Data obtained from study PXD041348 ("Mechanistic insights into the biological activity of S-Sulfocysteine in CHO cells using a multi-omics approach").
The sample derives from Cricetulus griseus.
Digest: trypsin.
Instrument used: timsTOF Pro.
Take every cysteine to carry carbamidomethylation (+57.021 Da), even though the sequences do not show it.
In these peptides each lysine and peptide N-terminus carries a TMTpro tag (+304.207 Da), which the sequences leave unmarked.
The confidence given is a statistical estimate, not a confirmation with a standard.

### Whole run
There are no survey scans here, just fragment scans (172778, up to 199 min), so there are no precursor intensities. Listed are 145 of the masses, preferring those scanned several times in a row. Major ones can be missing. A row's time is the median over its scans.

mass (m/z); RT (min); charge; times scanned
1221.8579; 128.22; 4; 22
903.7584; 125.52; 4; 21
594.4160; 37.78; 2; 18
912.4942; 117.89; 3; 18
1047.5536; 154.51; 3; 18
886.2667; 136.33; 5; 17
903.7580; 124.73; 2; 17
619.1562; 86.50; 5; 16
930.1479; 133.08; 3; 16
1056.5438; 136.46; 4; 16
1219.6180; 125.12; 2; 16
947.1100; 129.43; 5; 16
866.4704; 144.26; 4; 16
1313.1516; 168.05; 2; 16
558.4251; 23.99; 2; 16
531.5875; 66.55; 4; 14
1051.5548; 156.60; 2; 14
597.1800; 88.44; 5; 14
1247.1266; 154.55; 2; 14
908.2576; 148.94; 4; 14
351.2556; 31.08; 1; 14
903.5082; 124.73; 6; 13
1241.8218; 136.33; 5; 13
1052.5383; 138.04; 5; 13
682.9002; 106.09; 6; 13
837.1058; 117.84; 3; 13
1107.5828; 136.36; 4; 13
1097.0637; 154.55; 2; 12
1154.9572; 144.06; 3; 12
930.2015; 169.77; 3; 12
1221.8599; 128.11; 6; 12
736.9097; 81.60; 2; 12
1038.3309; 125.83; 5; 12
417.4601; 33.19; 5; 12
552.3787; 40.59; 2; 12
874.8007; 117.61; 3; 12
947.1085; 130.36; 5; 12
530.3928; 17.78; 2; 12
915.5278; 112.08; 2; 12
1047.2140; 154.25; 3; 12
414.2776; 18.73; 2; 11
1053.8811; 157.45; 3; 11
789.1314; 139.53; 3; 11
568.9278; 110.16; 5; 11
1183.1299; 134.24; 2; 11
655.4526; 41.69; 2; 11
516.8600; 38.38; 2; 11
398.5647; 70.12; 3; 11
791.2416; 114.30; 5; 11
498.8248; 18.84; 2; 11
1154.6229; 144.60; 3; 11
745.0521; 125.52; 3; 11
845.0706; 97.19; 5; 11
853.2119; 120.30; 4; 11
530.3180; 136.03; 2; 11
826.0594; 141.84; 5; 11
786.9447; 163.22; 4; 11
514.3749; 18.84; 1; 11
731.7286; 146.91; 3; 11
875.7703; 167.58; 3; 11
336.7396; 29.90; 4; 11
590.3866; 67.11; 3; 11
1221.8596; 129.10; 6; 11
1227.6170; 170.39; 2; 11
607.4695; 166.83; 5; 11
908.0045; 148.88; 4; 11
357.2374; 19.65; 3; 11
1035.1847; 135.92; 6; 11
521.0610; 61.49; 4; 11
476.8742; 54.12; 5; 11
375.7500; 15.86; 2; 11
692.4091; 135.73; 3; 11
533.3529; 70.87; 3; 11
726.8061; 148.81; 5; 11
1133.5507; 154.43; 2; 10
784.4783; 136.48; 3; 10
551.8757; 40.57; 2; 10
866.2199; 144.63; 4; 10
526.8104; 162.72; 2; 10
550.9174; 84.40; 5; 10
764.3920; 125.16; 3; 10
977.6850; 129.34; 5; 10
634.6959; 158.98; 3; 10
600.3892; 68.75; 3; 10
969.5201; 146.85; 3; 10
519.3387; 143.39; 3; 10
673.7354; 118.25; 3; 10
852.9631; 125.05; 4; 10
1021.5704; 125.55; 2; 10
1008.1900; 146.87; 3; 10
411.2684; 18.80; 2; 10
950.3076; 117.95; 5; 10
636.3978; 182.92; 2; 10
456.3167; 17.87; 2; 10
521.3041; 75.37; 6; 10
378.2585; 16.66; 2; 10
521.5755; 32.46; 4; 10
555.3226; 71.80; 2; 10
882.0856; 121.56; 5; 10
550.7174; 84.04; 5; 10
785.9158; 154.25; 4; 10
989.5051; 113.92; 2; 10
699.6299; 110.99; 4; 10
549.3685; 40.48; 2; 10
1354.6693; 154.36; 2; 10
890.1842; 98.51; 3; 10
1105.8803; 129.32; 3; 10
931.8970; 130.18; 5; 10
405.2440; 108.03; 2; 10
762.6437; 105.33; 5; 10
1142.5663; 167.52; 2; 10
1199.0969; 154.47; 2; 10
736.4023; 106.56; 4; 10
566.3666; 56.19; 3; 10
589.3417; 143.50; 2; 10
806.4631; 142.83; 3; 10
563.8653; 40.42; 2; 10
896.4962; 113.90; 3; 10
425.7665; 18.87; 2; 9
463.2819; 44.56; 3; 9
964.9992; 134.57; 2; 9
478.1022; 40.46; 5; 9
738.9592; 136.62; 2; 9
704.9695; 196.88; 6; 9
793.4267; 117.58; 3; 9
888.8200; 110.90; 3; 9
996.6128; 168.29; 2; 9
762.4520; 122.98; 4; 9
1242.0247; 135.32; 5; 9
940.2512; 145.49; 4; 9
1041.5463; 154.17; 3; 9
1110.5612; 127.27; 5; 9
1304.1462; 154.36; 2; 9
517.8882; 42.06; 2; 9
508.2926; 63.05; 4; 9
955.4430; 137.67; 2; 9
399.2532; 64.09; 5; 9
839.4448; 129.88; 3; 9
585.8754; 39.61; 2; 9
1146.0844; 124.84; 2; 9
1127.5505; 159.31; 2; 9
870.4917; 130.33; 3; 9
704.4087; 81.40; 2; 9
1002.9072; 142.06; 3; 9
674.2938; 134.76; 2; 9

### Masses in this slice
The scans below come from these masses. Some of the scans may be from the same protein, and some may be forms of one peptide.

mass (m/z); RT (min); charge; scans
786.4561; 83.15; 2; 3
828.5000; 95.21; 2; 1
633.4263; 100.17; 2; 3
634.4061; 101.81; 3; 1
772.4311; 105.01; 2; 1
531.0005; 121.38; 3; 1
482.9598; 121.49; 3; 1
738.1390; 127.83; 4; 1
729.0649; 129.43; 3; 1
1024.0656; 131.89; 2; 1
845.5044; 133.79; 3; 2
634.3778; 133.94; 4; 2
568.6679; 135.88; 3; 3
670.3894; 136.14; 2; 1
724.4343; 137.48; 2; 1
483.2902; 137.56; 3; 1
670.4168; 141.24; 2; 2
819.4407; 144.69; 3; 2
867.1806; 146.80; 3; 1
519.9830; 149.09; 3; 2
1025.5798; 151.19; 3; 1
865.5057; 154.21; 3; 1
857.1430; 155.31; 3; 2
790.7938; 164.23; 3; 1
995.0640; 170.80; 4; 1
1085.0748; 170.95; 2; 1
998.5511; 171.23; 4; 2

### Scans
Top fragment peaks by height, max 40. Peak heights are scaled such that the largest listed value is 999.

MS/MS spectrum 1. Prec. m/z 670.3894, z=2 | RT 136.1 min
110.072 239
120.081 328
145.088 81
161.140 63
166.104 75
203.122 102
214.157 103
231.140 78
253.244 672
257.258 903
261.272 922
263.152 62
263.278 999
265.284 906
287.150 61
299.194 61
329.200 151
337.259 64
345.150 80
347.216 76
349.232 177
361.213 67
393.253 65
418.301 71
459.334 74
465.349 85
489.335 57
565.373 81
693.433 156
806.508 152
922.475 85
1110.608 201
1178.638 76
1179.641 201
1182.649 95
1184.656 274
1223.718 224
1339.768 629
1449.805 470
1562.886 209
Sequence: LFQLMVER
Conf.: 90%
Protein: Lectin, mannose-binding 2 (Lman2, G3H177)
Assignments: 120.081 [imm F], 418.301 [b1], 565.373 [b2], 693.433 [b3], 806.508 [b4], 922.475 [y7]

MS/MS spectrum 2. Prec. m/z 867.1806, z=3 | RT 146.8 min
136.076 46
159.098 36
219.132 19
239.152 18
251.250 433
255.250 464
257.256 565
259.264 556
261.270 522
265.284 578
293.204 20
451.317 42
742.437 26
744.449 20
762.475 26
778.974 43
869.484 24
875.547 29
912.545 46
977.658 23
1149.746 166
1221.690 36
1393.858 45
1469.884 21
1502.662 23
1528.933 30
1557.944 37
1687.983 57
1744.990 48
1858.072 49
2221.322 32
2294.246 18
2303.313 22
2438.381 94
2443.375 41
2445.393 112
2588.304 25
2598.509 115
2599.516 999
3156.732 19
Sequence: ALLKDPFYMGLYQK
Conf.: 90%
Protein: Malic enzyme (Me2, A0A9J7FCB0)
Assignments: 136.076 [imm Y], 451.317 [y1], 742.437 [y3], 778.974 [b8++], 912.545 [y5], 1149.746 [b5], 1393.858 [b7], 1687.983 [b9], 1744.990 [b10], 1858.072 [b11], 2599.516 [p]

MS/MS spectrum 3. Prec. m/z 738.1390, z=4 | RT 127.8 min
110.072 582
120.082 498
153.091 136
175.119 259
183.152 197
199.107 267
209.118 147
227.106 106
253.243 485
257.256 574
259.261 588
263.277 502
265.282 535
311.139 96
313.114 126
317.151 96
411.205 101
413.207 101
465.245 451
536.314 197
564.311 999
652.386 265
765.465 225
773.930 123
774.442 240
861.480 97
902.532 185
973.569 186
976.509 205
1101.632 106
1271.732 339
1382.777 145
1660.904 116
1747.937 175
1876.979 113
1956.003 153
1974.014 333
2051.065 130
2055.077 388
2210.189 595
Sequence: CVPLSDPESNFQGLQAHLLQHVR
Conf.: 99%
Protein: GDH/6PGL endoplasmic bifunctional protein (H6pd, A0A9J7JB88)
Assignments: 110.072 [imm H], 120.082 [imm F], 175.119 [y1], 465.245 [b1], 536.314 [a2], 564.311 [b2], 652.386 [y5], 765.465 [y6], 773.930 [y13++], 774.442 [b4], 861.480 [b5], 902.532 [y7], 973.569 [y8], 976.509 [b6], 1101.632 [y9], 1271.732 [y11], 1382.777 [y12-NH3], 1660.904 [y14], 1747.937 [y15], 1876.979 [y16], 1956.003 [y17-H2O], 1974.014 [y17]

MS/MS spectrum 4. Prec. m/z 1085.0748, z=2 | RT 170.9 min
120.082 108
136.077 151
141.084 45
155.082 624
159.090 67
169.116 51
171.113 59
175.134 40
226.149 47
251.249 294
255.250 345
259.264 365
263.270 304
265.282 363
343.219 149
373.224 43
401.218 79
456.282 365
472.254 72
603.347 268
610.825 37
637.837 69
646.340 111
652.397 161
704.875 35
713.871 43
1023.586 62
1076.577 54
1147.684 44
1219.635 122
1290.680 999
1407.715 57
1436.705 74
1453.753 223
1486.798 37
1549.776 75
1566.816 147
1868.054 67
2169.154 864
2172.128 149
Sequence: VFTPGQGNNAYIFPGVAL
Conf.: 75%
Alternatives: something unlisted (25%)
Protein: Malic enzyme (Me2, A0A9J7FCB0), if the peptide is right
Assignments: 120.082 [imm F], 136.077 [imm Y], 401.218 [FPGV internal], 456.282 [y5], 603.347 [y6], 652.397 [b3], 1076.577 [p-NH3++], 1219.635 [b9], 1290.680 [b10], 1436.705 [b11-NH3], 1453.753 [b11], 1549.776 [b12-NH3], 1566.816 [b12], 2169.154 [p]

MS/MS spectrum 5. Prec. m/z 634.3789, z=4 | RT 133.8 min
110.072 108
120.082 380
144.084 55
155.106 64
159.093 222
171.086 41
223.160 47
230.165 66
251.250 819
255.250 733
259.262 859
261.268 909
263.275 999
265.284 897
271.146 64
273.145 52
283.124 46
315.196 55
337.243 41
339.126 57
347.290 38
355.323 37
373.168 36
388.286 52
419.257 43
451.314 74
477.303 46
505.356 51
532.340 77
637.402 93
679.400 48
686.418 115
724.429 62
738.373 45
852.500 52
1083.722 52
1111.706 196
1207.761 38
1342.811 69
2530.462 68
Sequence: NLFKPYLPTQSWK
Conf.: 99%
Protein: GDH/6PGL endoplasmic bifunctional protein (H6pd, A0A9J7JB88)
Assignments: 120.082 [imm F], 159.093 [imm W], 419.257 [b1], 451.314 [y1], 532.340 [b2], 637.402 [y2], 679.400 [b3], 686.418 [b6++], 724.429 [y3], 852.500 [y4], 1111.706 [b4]

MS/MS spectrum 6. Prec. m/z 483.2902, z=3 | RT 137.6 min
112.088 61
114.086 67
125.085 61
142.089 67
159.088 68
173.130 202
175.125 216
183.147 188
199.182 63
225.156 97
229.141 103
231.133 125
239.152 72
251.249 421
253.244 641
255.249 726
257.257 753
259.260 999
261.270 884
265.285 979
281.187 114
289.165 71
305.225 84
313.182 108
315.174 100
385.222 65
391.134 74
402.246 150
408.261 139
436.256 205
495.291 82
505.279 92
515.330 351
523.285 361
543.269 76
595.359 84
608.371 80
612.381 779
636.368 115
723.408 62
Sequence: MSLSLPLINR
Conf.: 99%
Protein: GDH/6PGL endoplasmic bifunctional protein (H6pd, A0A9J7JB88)
Assignments: 112.088 [imm R-NH3], 289.165 [y2], 385.222 [y3-NH3], 402.246 [y3], 408.261 [a1], 436.256 [b1], 495.291 [a2], 505.279 [b2-H2O], 515.330 [y4], 523.285 [b2], 595.359 [y5-NH3], 608.371 [a3], 612.381 [y5], 636.368 [b3], 723.408 [b4]

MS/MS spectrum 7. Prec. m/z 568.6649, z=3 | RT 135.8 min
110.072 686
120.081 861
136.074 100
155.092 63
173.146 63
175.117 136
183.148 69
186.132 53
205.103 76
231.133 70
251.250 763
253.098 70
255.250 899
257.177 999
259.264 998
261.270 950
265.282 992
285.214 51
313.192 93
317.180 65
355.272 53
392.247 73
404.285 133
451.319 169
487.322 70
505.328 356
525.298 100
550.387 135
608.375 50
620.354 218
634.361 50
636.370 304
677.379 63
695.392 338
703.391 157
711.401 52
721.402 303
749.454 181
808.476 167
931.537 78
Sequence: VTMLFLGLHNVR
Conf.: 90%
Protein: Aspartate--tRNA ligase, cytoplasmic (Dars1, A0A8C2N5R4)
Assignments: 110.072 [imm H], 120.081 [imm F], 175.117 [y1], 404.285 [b1], 487.322 [b2-H2O], 505.328 [b2], 608.375 [a3], 636.370 [b3], 695.392 [y6], 749.454 [b4], 808.476 [y7]

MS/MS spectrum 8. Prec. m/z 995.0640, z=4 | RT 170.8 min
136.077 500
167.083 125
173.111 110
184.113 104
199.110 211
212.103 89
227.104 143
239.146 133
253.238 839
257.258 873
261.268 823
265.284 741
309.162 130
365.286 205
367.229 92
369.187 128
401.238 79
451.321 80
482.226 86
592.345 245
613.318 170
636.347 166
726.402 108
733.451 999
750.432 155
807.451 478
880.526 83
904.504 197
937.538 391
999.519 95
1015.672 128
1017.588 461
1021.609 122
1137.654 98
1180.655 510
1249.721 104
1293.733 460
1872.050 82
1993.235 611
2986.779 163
Sequence: TVSSAGPLYIPESSVLLSPNPEVVVTVGFPGAGK
Conf.: 90%
Protein: a variant or close relative of Bifunctional polynucleotide phosphatase/kinase (Pnkp, G3I715)
Assignments: 136.077 [imm Y], 212.103 [PN internal], 227.104 [PE internal], 367.229 [y5++], 451.321 [y1], 613.318 [PESSVL internal], 733.451 [y5], 750.432 [b5], 807.451 [b6], 880.526 [y6], 904.504 [b7], 937.538 [y7], 1017.588 [b8], 1137.654 [y9], 1180.655 [b9], 1293.733 [b10], 1872.050 [y16]

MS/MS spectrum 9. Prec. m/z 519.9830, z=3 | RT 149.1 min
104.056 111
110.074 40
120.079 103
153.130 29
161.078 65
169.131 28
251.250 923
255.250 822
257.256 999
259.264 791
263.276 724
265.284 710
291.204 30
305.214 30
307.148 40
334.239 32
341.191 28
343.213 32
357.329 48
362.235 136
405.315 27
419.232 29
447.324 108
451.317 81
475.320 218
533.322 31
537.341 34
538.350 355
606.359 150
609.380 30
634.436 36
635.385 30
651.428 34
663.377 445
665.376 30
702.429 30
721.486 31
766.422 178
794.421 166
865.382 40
Sequence: GIMGMLLSK
Conf.: 99%
Protein: DNA polymerase delta subunit 3 (H671_3g8896, A0A061IHA4)
Assignments: 305.214 [whole tag], 334.239 [a1], 362.235 [b1], 447.324 [a2], 451.317 [y1], 475.320 [b2], 538.350 [y2], 606.359 [b3], 635.385 [a4], 651.428 [y3], 663.377 [b4], 766.422 [a5], 794.421 [b5]

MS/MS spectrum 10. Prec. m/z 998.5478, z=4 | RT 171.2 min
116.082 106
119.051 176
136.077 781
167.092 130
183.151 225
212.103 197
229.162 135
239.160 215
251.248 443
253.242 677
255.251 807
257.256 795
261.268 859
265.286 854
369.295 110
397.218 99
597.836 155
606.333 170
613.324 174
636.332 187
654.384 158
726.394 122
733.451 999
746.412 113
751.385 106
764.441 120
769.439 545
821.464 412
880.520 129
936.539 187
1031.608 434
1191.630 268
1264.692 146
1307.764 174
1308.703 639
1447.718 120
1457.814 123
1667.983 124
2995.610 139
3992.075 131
Sequence: TISSAGPLYIPESSVLLSPNPEVVVTVGFPGAGK
Conf.: 60%
Alternatives: something unlisted (40%)
Protein: Bifunctional polynucleotide phosphatase/kinase (Pnkp, G3I715), if the peptide is right
Assignments: 136.077 [imm Y], 636.332 [PNPEVV internal], 733.451 [y5], 764.441 [b5], 821.464 [b6], 880.520 [y6], 936.539 [y16++], 1031.608 [b8], 1307.764 [b10]

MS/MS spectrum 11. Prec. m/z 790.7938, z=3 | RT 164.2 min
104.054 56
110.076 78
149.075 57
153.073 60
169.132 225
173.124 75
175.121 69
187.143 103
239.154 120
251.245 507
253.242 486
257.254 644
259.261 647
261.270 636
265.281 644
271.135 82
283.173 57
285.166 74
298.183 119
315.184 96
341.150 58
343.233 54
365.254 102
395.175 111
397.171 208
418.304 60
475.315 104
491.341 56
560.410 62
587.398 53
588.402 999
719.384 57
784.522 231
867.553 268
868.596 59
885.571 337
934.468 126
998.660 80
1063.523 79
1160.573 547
Sequence: LGIPVTIVLPENTSMQVVR
Conf.: 99%
Protein: L-serine deaminase (H671_4g11725, A0A061IBB9)
Assignments: 104.054 [imm M], 175.121 [y1], 418.304 [b1], 475.315 [b2], 560.410 [a3], 588.402 [b3], 719.384 [y6], 784.522 [b5], 867.553 [b6-H2O], 885.571 [b6], 934.468 [y8], 998.660 [b7], 1063.523 [y9], 1160.573 [y10]

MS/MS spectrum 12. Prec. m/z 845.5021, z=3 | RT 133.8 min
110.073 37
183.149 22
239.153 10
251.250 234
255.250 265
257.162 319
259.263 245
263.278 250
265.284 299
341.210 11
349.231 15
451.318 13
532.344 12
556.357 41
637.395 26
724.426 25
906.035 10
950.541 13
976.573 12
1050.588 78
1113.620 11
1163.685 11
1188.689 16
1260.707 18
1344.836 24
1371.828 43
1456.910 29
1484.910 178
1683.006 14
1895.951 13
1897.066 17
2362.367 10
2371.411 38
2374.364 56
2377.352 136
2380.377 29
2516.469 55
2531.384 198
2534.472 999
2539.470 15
The same neutral mass as scan 5, at another charge and at about the same time. The peaks in common include that scan's b2, y1, y2 and y3.
Sequence: NLFKPYLPTQSWK
Conf.: 90%
Protein: GDH/6PGL endoplasmic bifunctional protein (H6pd, A0A9J7JB88)
Assignments: 451.318 [y1], 532.344 [b2], 556.357 [b4++], 637.395 [y2], 724.426 [y3], 906.035 [b10++], 1050.588 [y6], 1163.685 [y7], 1371.828 [b6], 1456.910 [a7], 1484.910 [b7], 1683.006 [b9], 2534.472 [p]

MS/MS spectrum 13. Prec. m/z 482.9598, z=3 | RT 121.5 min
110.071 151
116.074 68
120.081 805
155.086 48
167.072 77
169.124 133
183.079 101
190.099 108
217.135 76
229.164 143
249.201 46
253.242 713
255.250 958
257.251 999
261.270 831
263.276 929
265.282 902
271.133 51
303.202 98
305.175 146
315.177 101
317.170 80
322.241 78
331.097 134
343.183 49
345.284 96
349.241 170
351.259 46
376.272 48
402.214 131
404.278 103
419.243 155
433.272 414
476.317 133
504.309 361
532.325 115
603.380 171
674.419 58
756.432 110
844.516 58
Sequence: QAVAQILPFR
Conf.: 99%
Protein: GDH/6PGL endoplasmic bifunctional protein (H6pd, A0A9J7JB88)
Assignments: 120.081 [imm F], 402.214 [y3-NH3], 419.243 [y3], 433.272 [b1], 476.317 [a2], 504.309 [b2], 532.325 [y4], 603.380 [b3], 674.419 [b4], 756.432 [y6-NH3], 844.516 [y7]

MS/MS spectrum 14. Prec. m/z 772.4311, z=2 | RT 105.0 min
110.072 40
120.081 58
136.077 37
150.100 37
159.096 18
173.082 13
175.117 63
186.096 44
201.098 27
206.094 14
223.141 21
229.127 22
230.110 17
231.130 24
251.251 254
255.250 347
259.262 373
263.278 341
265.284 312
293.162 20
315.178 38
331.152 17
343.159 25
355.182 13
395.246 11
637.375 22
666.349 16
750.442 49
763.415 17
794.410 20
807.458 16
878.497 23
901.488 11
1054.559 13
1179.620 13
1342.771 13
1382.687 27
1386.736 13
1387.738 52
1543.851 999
Sequence: GQFLQLSQYR
Conf.: 90%
Protein: GDH/6PGL endoplasmic bifunctional protein (H6pd, A0A9J7JB88)
Assignments: 120.081 [imm F], 136.077 [imm Y], 175.117 [y1], 666.349 [y5], 750.442 [b4], 763.415 [p-H2O++], 794.410 [y6], 878.497 [b5], 1054.559 [y8], 1543.851 [p]

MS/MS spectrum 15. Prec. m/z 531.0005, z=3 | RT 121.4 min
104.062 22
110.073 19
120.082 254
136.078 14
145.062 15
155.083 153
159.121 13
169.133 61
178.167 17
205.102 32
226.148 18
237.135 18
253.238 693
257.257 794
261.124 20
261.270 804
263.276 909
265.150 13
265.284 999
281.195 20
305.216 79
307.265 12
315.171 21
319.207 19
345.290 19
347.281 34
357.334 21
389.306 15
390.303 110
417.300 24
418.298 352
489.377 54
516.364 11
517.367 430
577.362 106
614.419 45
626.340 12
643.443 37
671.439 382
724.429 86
Sequence: LVPGPVFGS[Dehydrated]K
Conf.: 85%
Alternatives: something unlisted (15%)
Protein: Lectin, mannose-binding 2 (Lman2, G3H177)
Assignments: 120.082 [imm F], 305.216 [whole tag], 390.303 [a1], 418.298 [b1], 517.367 [b2], 577.362 [y3], 614.419 [b3], 643.443 [a4], 671.439 [b4], 724.429 [y4]

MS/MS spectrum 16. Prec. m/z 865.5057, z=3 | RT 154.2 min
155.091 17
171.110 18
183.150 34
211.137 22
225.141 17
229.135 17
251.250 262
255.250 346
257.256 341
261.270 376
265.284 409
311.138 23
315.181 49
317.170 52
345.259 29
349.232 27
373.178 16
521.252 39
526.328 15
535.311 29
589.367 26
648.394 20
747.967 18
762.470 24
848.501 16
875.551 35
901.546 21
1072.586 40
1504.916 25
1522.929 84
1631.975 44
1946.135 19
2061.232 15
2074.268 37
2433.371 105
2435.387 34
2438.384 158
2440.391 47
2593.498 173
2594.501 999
Sequence: TEILSLEKPLLLDTGMGR
Conf.: 90%
Protein: NIF3-like protein 1 (Nif3l1, G3HUK8)
Assignments: 521.252 [y5], 535.311 [b2], 648.394 [b3], 848.501 [b5], 1072.586 [y10], 1504.916 [b8-H2O], 1522.929 [b8], 2074.268 [b13]

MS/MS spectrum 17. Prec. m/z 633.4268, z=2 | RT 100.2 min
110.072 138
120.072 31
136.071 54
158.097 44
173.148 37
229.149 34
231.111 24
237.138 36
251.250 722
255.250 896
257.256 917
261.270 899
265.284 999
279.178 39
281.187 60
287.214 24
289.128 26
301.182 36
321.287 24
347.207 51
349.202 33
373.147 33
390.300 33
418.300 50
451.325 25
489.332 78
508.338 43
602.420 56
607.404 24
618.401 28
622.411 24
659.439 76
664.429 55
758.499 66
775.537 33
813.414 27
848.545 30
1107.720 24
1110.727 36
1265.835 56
Sequence: LALGVGK
Conf.: 90%
Protein: NIF3-like protein 1 (Nif3l1, G3HUK8)
Assignments: 390.300 [a1], 418.300 [b1], 451.325 [y1], 489.332 [b2], 508.338 [y2], 602.420 [b3], 607.404 [y3], 659.439 [b4], 664.429 [y4], 758.499 [b5], 848.545 [y6], 1265.835 [p]

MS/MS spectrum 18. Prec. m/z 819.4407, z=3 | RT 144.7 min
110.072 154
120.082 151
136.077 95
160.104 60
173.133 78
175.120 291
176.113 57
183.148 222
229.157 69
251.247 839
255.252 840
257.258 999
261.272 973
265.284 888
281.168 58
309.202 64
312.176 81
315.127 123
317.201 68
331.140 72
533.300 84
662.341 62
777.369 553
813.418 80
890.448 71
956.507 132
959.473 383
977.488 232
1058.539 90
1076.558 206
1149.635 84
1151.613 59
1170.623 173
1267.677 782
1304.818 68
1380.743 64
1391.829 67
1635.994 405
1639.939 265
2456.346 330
Sequence: NNEDISVIPPLFTVSVDHR
Conf.: 99%
Protein: Translocon-associated protein subunit delta (I79_013967, G3HSW8)
Assignments: 110.072 [imm H], 120.082 [imm F], 175.120 [y1], 312.176 [y2], 533.300 [b2], 662.341 [b3], 777.369 [b4], 813.418 [y7], 890.448 [b5], 959.473 [b6-H2O], 977.488 [b6], 1058.539 [b7-H2O], 1076.558 [b7], 1170.623 [y10], 1267.677 [y11], 1380.743 [y12]

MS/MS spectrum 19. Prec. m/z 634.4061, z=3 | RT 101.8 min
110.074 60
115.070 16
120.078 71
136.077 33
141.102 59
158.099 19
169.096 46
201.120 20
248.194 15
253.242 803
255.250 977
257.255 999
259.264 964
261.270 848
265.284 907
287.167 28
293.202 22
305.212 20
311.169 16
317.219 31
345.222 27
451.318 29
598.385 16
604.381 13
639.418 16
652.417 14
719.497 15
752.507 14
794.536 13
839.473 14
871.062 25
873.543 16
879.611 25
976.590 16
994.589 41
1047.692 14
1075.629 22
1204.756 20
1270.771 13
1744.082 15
Sequence: GKLPAEVFK
Conf.: 90%
Protein: Bifunctional polynucleotide phosphatase/kinase (Pnkp, G3I715)
Assignments: 120.078 [imm F], 305.212 [whole tag], 451.318 [y1], 598.385 [y2], 652.417 [b7++], 794.536 [b2], 879.611 [a3], 976.590 [y6-H2O], 994.589 [y6], 1204.756 [b6]

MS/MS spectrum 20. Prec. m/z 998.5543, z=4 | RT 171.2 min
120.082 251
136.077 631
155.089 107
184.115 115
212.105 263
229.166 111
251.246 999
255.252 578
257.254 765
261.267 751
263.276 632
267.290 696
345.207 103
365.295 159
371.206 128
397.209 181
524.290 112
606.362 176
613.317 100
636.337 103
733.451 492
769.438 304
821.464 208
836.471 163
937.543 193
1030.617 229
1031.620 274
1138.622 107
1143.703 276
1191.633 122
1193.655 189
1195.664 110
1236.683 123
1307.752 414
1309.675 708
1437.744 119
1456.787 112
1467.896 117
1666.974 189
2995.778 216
Sequence: TISSAGPLYIPESSVLLSPNPEVVVTVGFPGAGK
Conf.: 60%
Alternatives: something unlisted (40%)
Protein: Bifunctional polynucleotide phosphatase/kinase (Pnkp, G3I715), if the peptide is right
Assignments: 120.082 [imm F], 136.077 [imm Y], 613.317 [PESSVL internal], 636.337 [PNPEVV internal], 733.451 [y5], 821.464 [b6], 937.543 [y7], 1307.752 [b10]

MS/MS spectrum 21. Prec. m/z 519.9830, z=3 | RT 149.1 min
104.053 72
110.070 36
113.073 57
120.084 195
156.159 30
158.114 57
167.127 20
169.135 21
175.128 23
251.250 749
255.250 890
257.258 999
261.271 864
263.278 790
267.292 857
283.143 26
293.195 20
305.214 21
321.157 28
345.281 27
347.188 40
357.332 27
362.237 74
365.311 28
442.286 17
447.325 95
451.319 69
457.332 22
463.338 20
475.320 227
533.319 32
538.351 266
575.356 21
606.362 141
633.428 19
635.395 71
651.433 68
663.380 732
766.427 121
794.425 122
The same precursor as scan 9 and at about the same time. Shared peaks include scan 9's b1, b2, b3, b4, b5, y1, y2 and y3.
Sequence: GIMGMLLSK
Conf.: 99%
Protein: DNA polymerase delta subunit 3 (H671_3g8896, A0A061IHA4)
Assignments: 104.053 [imm M], 305.214 [whole tag], 362.237 [b1], 447.325 [a2], 451.319 [y1], 475.320 [b2], 533.319 [y7-H2O++], 538.351 [y2], 606.362 [b3], 633.428 [y3-H2O], 651.433 [y3], 663.380 [b4], 766.427 [a5], 794.425 [b5]

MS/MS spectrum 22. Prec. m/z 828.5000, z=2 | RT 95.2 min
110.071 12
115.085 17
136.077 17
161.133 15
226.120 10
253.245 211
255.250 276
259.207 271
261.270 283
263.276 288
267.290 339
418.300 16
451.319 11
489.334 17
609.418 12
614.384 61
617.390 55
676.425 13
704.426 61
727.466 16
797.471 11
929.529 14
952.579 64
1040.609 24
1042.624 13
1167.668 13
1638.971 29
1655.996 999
Sequence: LAQSPQLYK
Conf.: 90%
Protein: Aspartate--tRNA ligase, cytoplasmic (Dars1, A0A8C2N5R4)
Assignments: 136.077 [imm Y], 418.300 [b1], 451.319 [y1], 489.334 [b2], 614.384 [y2], 617.390 [b3], 704.426 [b4], 727.466 [y3], 929.529 [b6], 952.579 [y5], 1042.624 [b7], 1167.668 [y7], 1655.996 [p]

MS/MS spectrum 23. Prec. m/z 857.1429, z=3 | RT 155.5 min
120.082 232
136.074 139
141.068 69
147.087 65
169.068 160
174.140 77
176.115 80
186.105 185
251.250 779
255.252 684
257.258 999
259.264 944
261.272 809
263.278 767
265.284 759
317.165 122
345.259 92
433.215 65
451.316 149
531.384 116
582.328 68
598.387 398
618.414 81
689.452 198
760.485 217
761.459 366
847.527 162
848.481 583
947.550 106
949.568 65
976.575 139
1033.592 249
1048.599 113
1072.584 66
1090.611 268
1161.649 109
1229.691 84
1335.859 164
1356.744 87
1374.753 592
Sequence: IISAASEGGANVFTVSYFK
Conf.: 99%
Protein: Aspartate--tRNA ligase, cytoplasmic (Dars1, A0A8C2N5R4)
Assignments: 120.082 [imm F], 136.074 [imm Y], 451.316 [y1], 531.384 [b2], 598.387 [y2], 618.414 [b3], 689.452 [b4], 760.485 [b5], 761.459 [y3], 847.527 [b6], 848.481 [y4], 947.550 [y5], 976.575 [b7], 1033.592 [b8], 1048.599 [y6], 1072.584 [b9-H2O], 1090.611 [b9], 1161.649 [b10], 1356.744 [b12-H2O], 1374.753 [b12]

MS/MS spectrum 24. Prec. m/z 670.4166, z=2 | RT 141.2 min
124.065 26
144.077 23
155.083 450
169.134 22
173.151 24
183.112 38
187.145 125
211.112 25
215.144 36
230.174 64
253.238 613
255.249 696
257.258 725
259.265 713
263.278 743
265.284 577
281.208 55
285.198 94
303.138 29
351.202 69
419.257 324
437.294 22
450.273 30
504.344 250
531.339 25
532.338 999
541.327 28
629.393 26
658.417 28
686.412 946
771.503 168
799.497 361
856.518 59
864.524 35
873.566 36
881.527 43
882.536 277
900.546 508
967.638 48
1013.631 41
Sequence: not identified

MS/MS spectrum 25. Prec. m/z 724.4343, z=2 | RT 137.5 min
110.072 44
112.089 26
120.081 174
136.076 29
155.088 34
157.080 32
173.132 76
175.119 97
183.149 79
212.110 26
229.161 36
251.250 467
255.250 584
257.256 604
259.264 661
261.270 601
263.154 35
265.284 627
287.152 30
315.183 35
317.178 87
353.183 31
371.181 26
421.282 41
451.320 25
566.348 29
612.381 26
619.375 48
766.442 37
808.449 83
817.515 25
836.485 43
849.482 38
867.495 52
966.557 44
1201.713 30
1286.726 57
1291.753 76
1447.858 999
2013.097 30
Sequence: MSLSLPLINR
Conf.: 60%
Alternatives: something unlisted (40%)
Protein: GDH/6PGL endoplasmic bifunctional protein (H6pd, A0A9J7JB88), if the peptide is right
Assignments: 175.119 [y1], 612.381 [y5], 836.485 [b5], 1447.858 [p]
Probable second peptide in the scan: NISFTVWDVGGQDK/3 at m/z 725.40, with 451.320 [y1], 566.348 [y2], 619.375 [b3], 766.442 [b4], 808.449 [y5], 867.495 [b5], 966.557 [b6]

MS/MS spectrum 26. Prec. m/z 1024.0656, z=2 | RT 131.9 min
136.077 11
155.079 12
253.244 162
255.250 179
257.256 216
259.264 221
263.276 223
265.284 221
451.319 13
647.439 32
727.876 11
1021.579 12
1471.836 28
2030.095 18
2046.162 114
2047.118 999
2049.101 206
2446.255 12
Sequence: CLFASGSPFEPVK
Conf.: 55%
Alternatives: something unlisted (45%)
Protein: Malic enzyme (Me2, A0A9J7FCB0), if the peptide is right
Assignments: 451.319 [y1], 647.439 [y3], 2047.118 [p]

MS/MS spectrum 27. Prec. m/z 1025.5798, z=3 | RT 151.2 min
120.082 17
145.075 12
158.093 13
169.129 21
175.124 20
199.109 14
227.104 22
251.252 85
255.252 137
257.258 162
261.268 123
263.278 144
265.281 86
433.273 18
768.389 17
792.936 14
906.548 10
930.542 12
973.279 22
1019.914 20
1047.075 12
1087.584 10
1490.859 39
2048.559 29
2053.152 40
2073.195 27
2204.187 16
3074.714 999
Sequence: QPEVLMPELGSVPKPSDFQVLR
Conf.: 60%
Alternatives: something unlisted (40%)
Protein: GDH/6PGL endoplasmic bifunctional protein (H6pd, A0A9J7JB88), if the peptide is right
Assignments: 120.082 [imm F], 158.093 [y1-NH3], 433.273 [b1], 1019.914 [p-NH3+++], 1490.859 [y10], 2073.195 [y16], 2204.187 [y17], 3074.714 [p]

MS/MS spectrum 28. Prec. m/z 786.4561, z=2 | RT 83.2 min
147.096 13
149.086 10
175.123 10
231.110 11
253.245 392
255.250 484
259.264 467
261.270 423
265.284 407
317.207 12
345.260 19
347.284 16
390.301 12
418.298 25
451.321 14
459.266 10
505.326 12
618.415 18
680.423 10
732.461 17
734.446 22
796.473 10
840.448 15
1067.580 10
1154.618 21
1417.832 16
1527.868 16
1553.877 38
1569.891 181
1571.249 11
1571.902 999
Sequence: ISLNCTQK
Conf.: 90%
Protein: NIF3-like protein 1 (Nif3l1, G3HUK8)
Assignments: 390.301 [a1], 418.298 [b1], 451.321 [y1], 505.326 [b2], 618.415 [b3], 680.423 [y3], 732.461 [b4], 840.448 [y4], 1067.580 [y6], 1154.618 [y7], 1571.902 [p]

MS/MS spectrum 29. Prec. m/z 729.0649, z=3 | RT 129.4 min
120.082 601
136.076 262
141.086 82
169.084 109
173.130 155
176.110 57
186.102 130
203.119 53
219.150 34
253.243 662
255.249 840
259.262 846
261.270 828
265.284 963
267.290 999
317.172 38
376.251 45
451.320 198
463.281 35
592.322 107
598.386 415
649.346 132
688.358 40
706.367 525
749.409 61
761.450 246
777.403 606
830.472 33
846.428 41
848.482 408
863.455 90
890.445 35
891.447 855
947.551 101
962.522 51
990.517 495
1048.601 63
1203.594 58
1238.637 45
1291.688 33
Relative to scan 23, the neutral mass is about 384.23 Da lighter. Recurring here: scan 23's y1, y2, y3, y4, y5 and y6. Moved by the same mass: scan 23's b5 to 376.251 (b1 here), b6 to 463.281 (b2 here), b8 to 649.346 (b4 here), b9 to 706.367 (b5 here), b10 to 777.403 (b6 here).
Sequence: ASEGGANVFTVSYFK
Conf.: 99%
Protein: Aspartate--tRNA ligase, cytoplasmic (Dars1, A0A8C2N5R4)
Assignments: 120.082 [imm F], 136.076 [imm Y], 376.251 [b1], 451.320 [y1], 463.281 [b2], 592.322 [b3], 598.386 [y2], 649.346 [b4], 688.358 [b5-H2O], 706.367 [b5], 749.409 [a6], 761.450 [y3], 777.403 [b6], 830.472 [y4-H2O], 848.482 [y4], 863.455 [a7], 891.447 [b7], 947.551 [y5], 962.522 [a8], 990.517 [b8], 1048.601 [y6], 1238.637 [b10]

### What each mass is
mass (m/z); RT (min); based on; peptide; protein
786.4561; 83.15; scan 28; ISLNCTQK; Nif3l1
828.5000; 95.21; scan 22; LAQSPQLYK; Dars1
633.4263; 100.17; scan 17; LALGVGK; Nif3l1
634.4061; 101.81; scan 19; GKLPAEVFK; Pnkp
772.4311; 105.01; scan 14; GQFLQLSQYR; H6pd
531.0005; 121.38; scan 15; LVPGPVFGS[Dehydrated]K; Lman2
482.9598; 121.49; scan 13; QAVAQILPFR; H6pd
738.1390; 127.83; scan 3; CVPLSDPESNFQGLQAHLLQHVR; H6pd
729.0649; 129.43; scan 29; ASEGGANVFTVSYFK; Dars1
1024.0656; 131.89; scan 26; CLFASGSPFEPVK (uncertain); Me2, if the peptide is right
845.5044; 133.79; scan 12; NLFKPYLPTQSWK; H6pd
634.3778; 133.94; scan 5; NLFKPYLPTQSWK; H6pd
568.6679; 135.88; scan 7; VTMLFLGLHNVR; Dars1
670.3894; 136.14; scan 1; LFQLMVER; Lman2
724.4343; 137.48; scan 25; MSLSLPLINR (uncertain); H6pd, if the peptide is right
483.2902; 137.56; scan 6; MSLSLPLINR; H6pd
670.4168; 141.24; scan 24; unknown; -
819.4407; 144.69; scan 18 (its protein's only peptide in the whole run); NNEDISVIPPLFTVSVDHR; Translocon-associated protein subunit delta (G3HSW8) (rests on one peptide)
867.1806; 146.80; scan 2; ALLKDPFYMGLYQK; Me2
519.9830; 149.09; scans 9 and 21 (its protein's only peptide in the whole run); GIMGMLLSK; DNA polymerase delta subunit 3 (A0A061IHA4) (rests on one peptide)
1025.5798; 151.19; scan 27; QPEVLMPELGSVPKPSDFQVLR (uncertain); H6pd, if the peptide is right
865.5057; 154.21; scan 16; TEILSLEKPLLLDTGMGR; Nif3l1
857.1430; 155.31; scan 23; IISAASEGGANVFTVSYFK; Dars1
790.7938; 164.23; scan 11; LGIPVTIVLPENTSMQVVR; L-serine deaminase (A0A061IBB9)
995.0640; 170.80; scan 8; TVSSAGPLYIPESSVLLSPNPEVVVTVGFPGAGK; a variant or close relative of Pnkp
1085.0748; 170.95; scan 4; VFTPGQGNNAYIFPGVAL (uncertain); Me2, if the peptide is right
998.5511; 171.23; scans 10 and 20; TISSAGPLYIPESSVLLSPNPEVVVTVGFPGAGK (uncertain); Pnkp, if the peptide is right

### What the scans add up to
- Scans 1 and 15: 2 peptides of Lectin, mannose-binding 2 (Lman2, G3H177). These scans cover residues 142-151 and 273-280 of its 356 residues.
- Scans 3, 5, 6, 12, 13 and 14: 5 peptides of GDH/6PGL endoplasmic bifunctional protein (H6pd, A0A9J7JB88). These scans cover residues 105-114, 214-223, 422-434, 629-651 and 735-744 of its 797 residues. Scans 25 and 27 may belong here too.
- Scans 7, 22, 23 and 29: 4 peptides of Aspartate--tRNA ligase, cytoplasmic (Dars1, A0A8C2N5R4). These scans cover residues 223-241, 246-254 and 476-487 of its 501 residues.
- Scans 8 and 19: 2 peptides of Bifunctional polynucleotide phosphatase/kinase (Pnkp, G3I715) or of its close relatives. Scans 10 and 20 may belong here too.
- Scans 16, 17 and 28: 3 peptides of NIF3-like protein 1 (Nif3l1, G3HUK8). These scans cover residues 238-245, 264-281 and 309-315 of its 406 residues.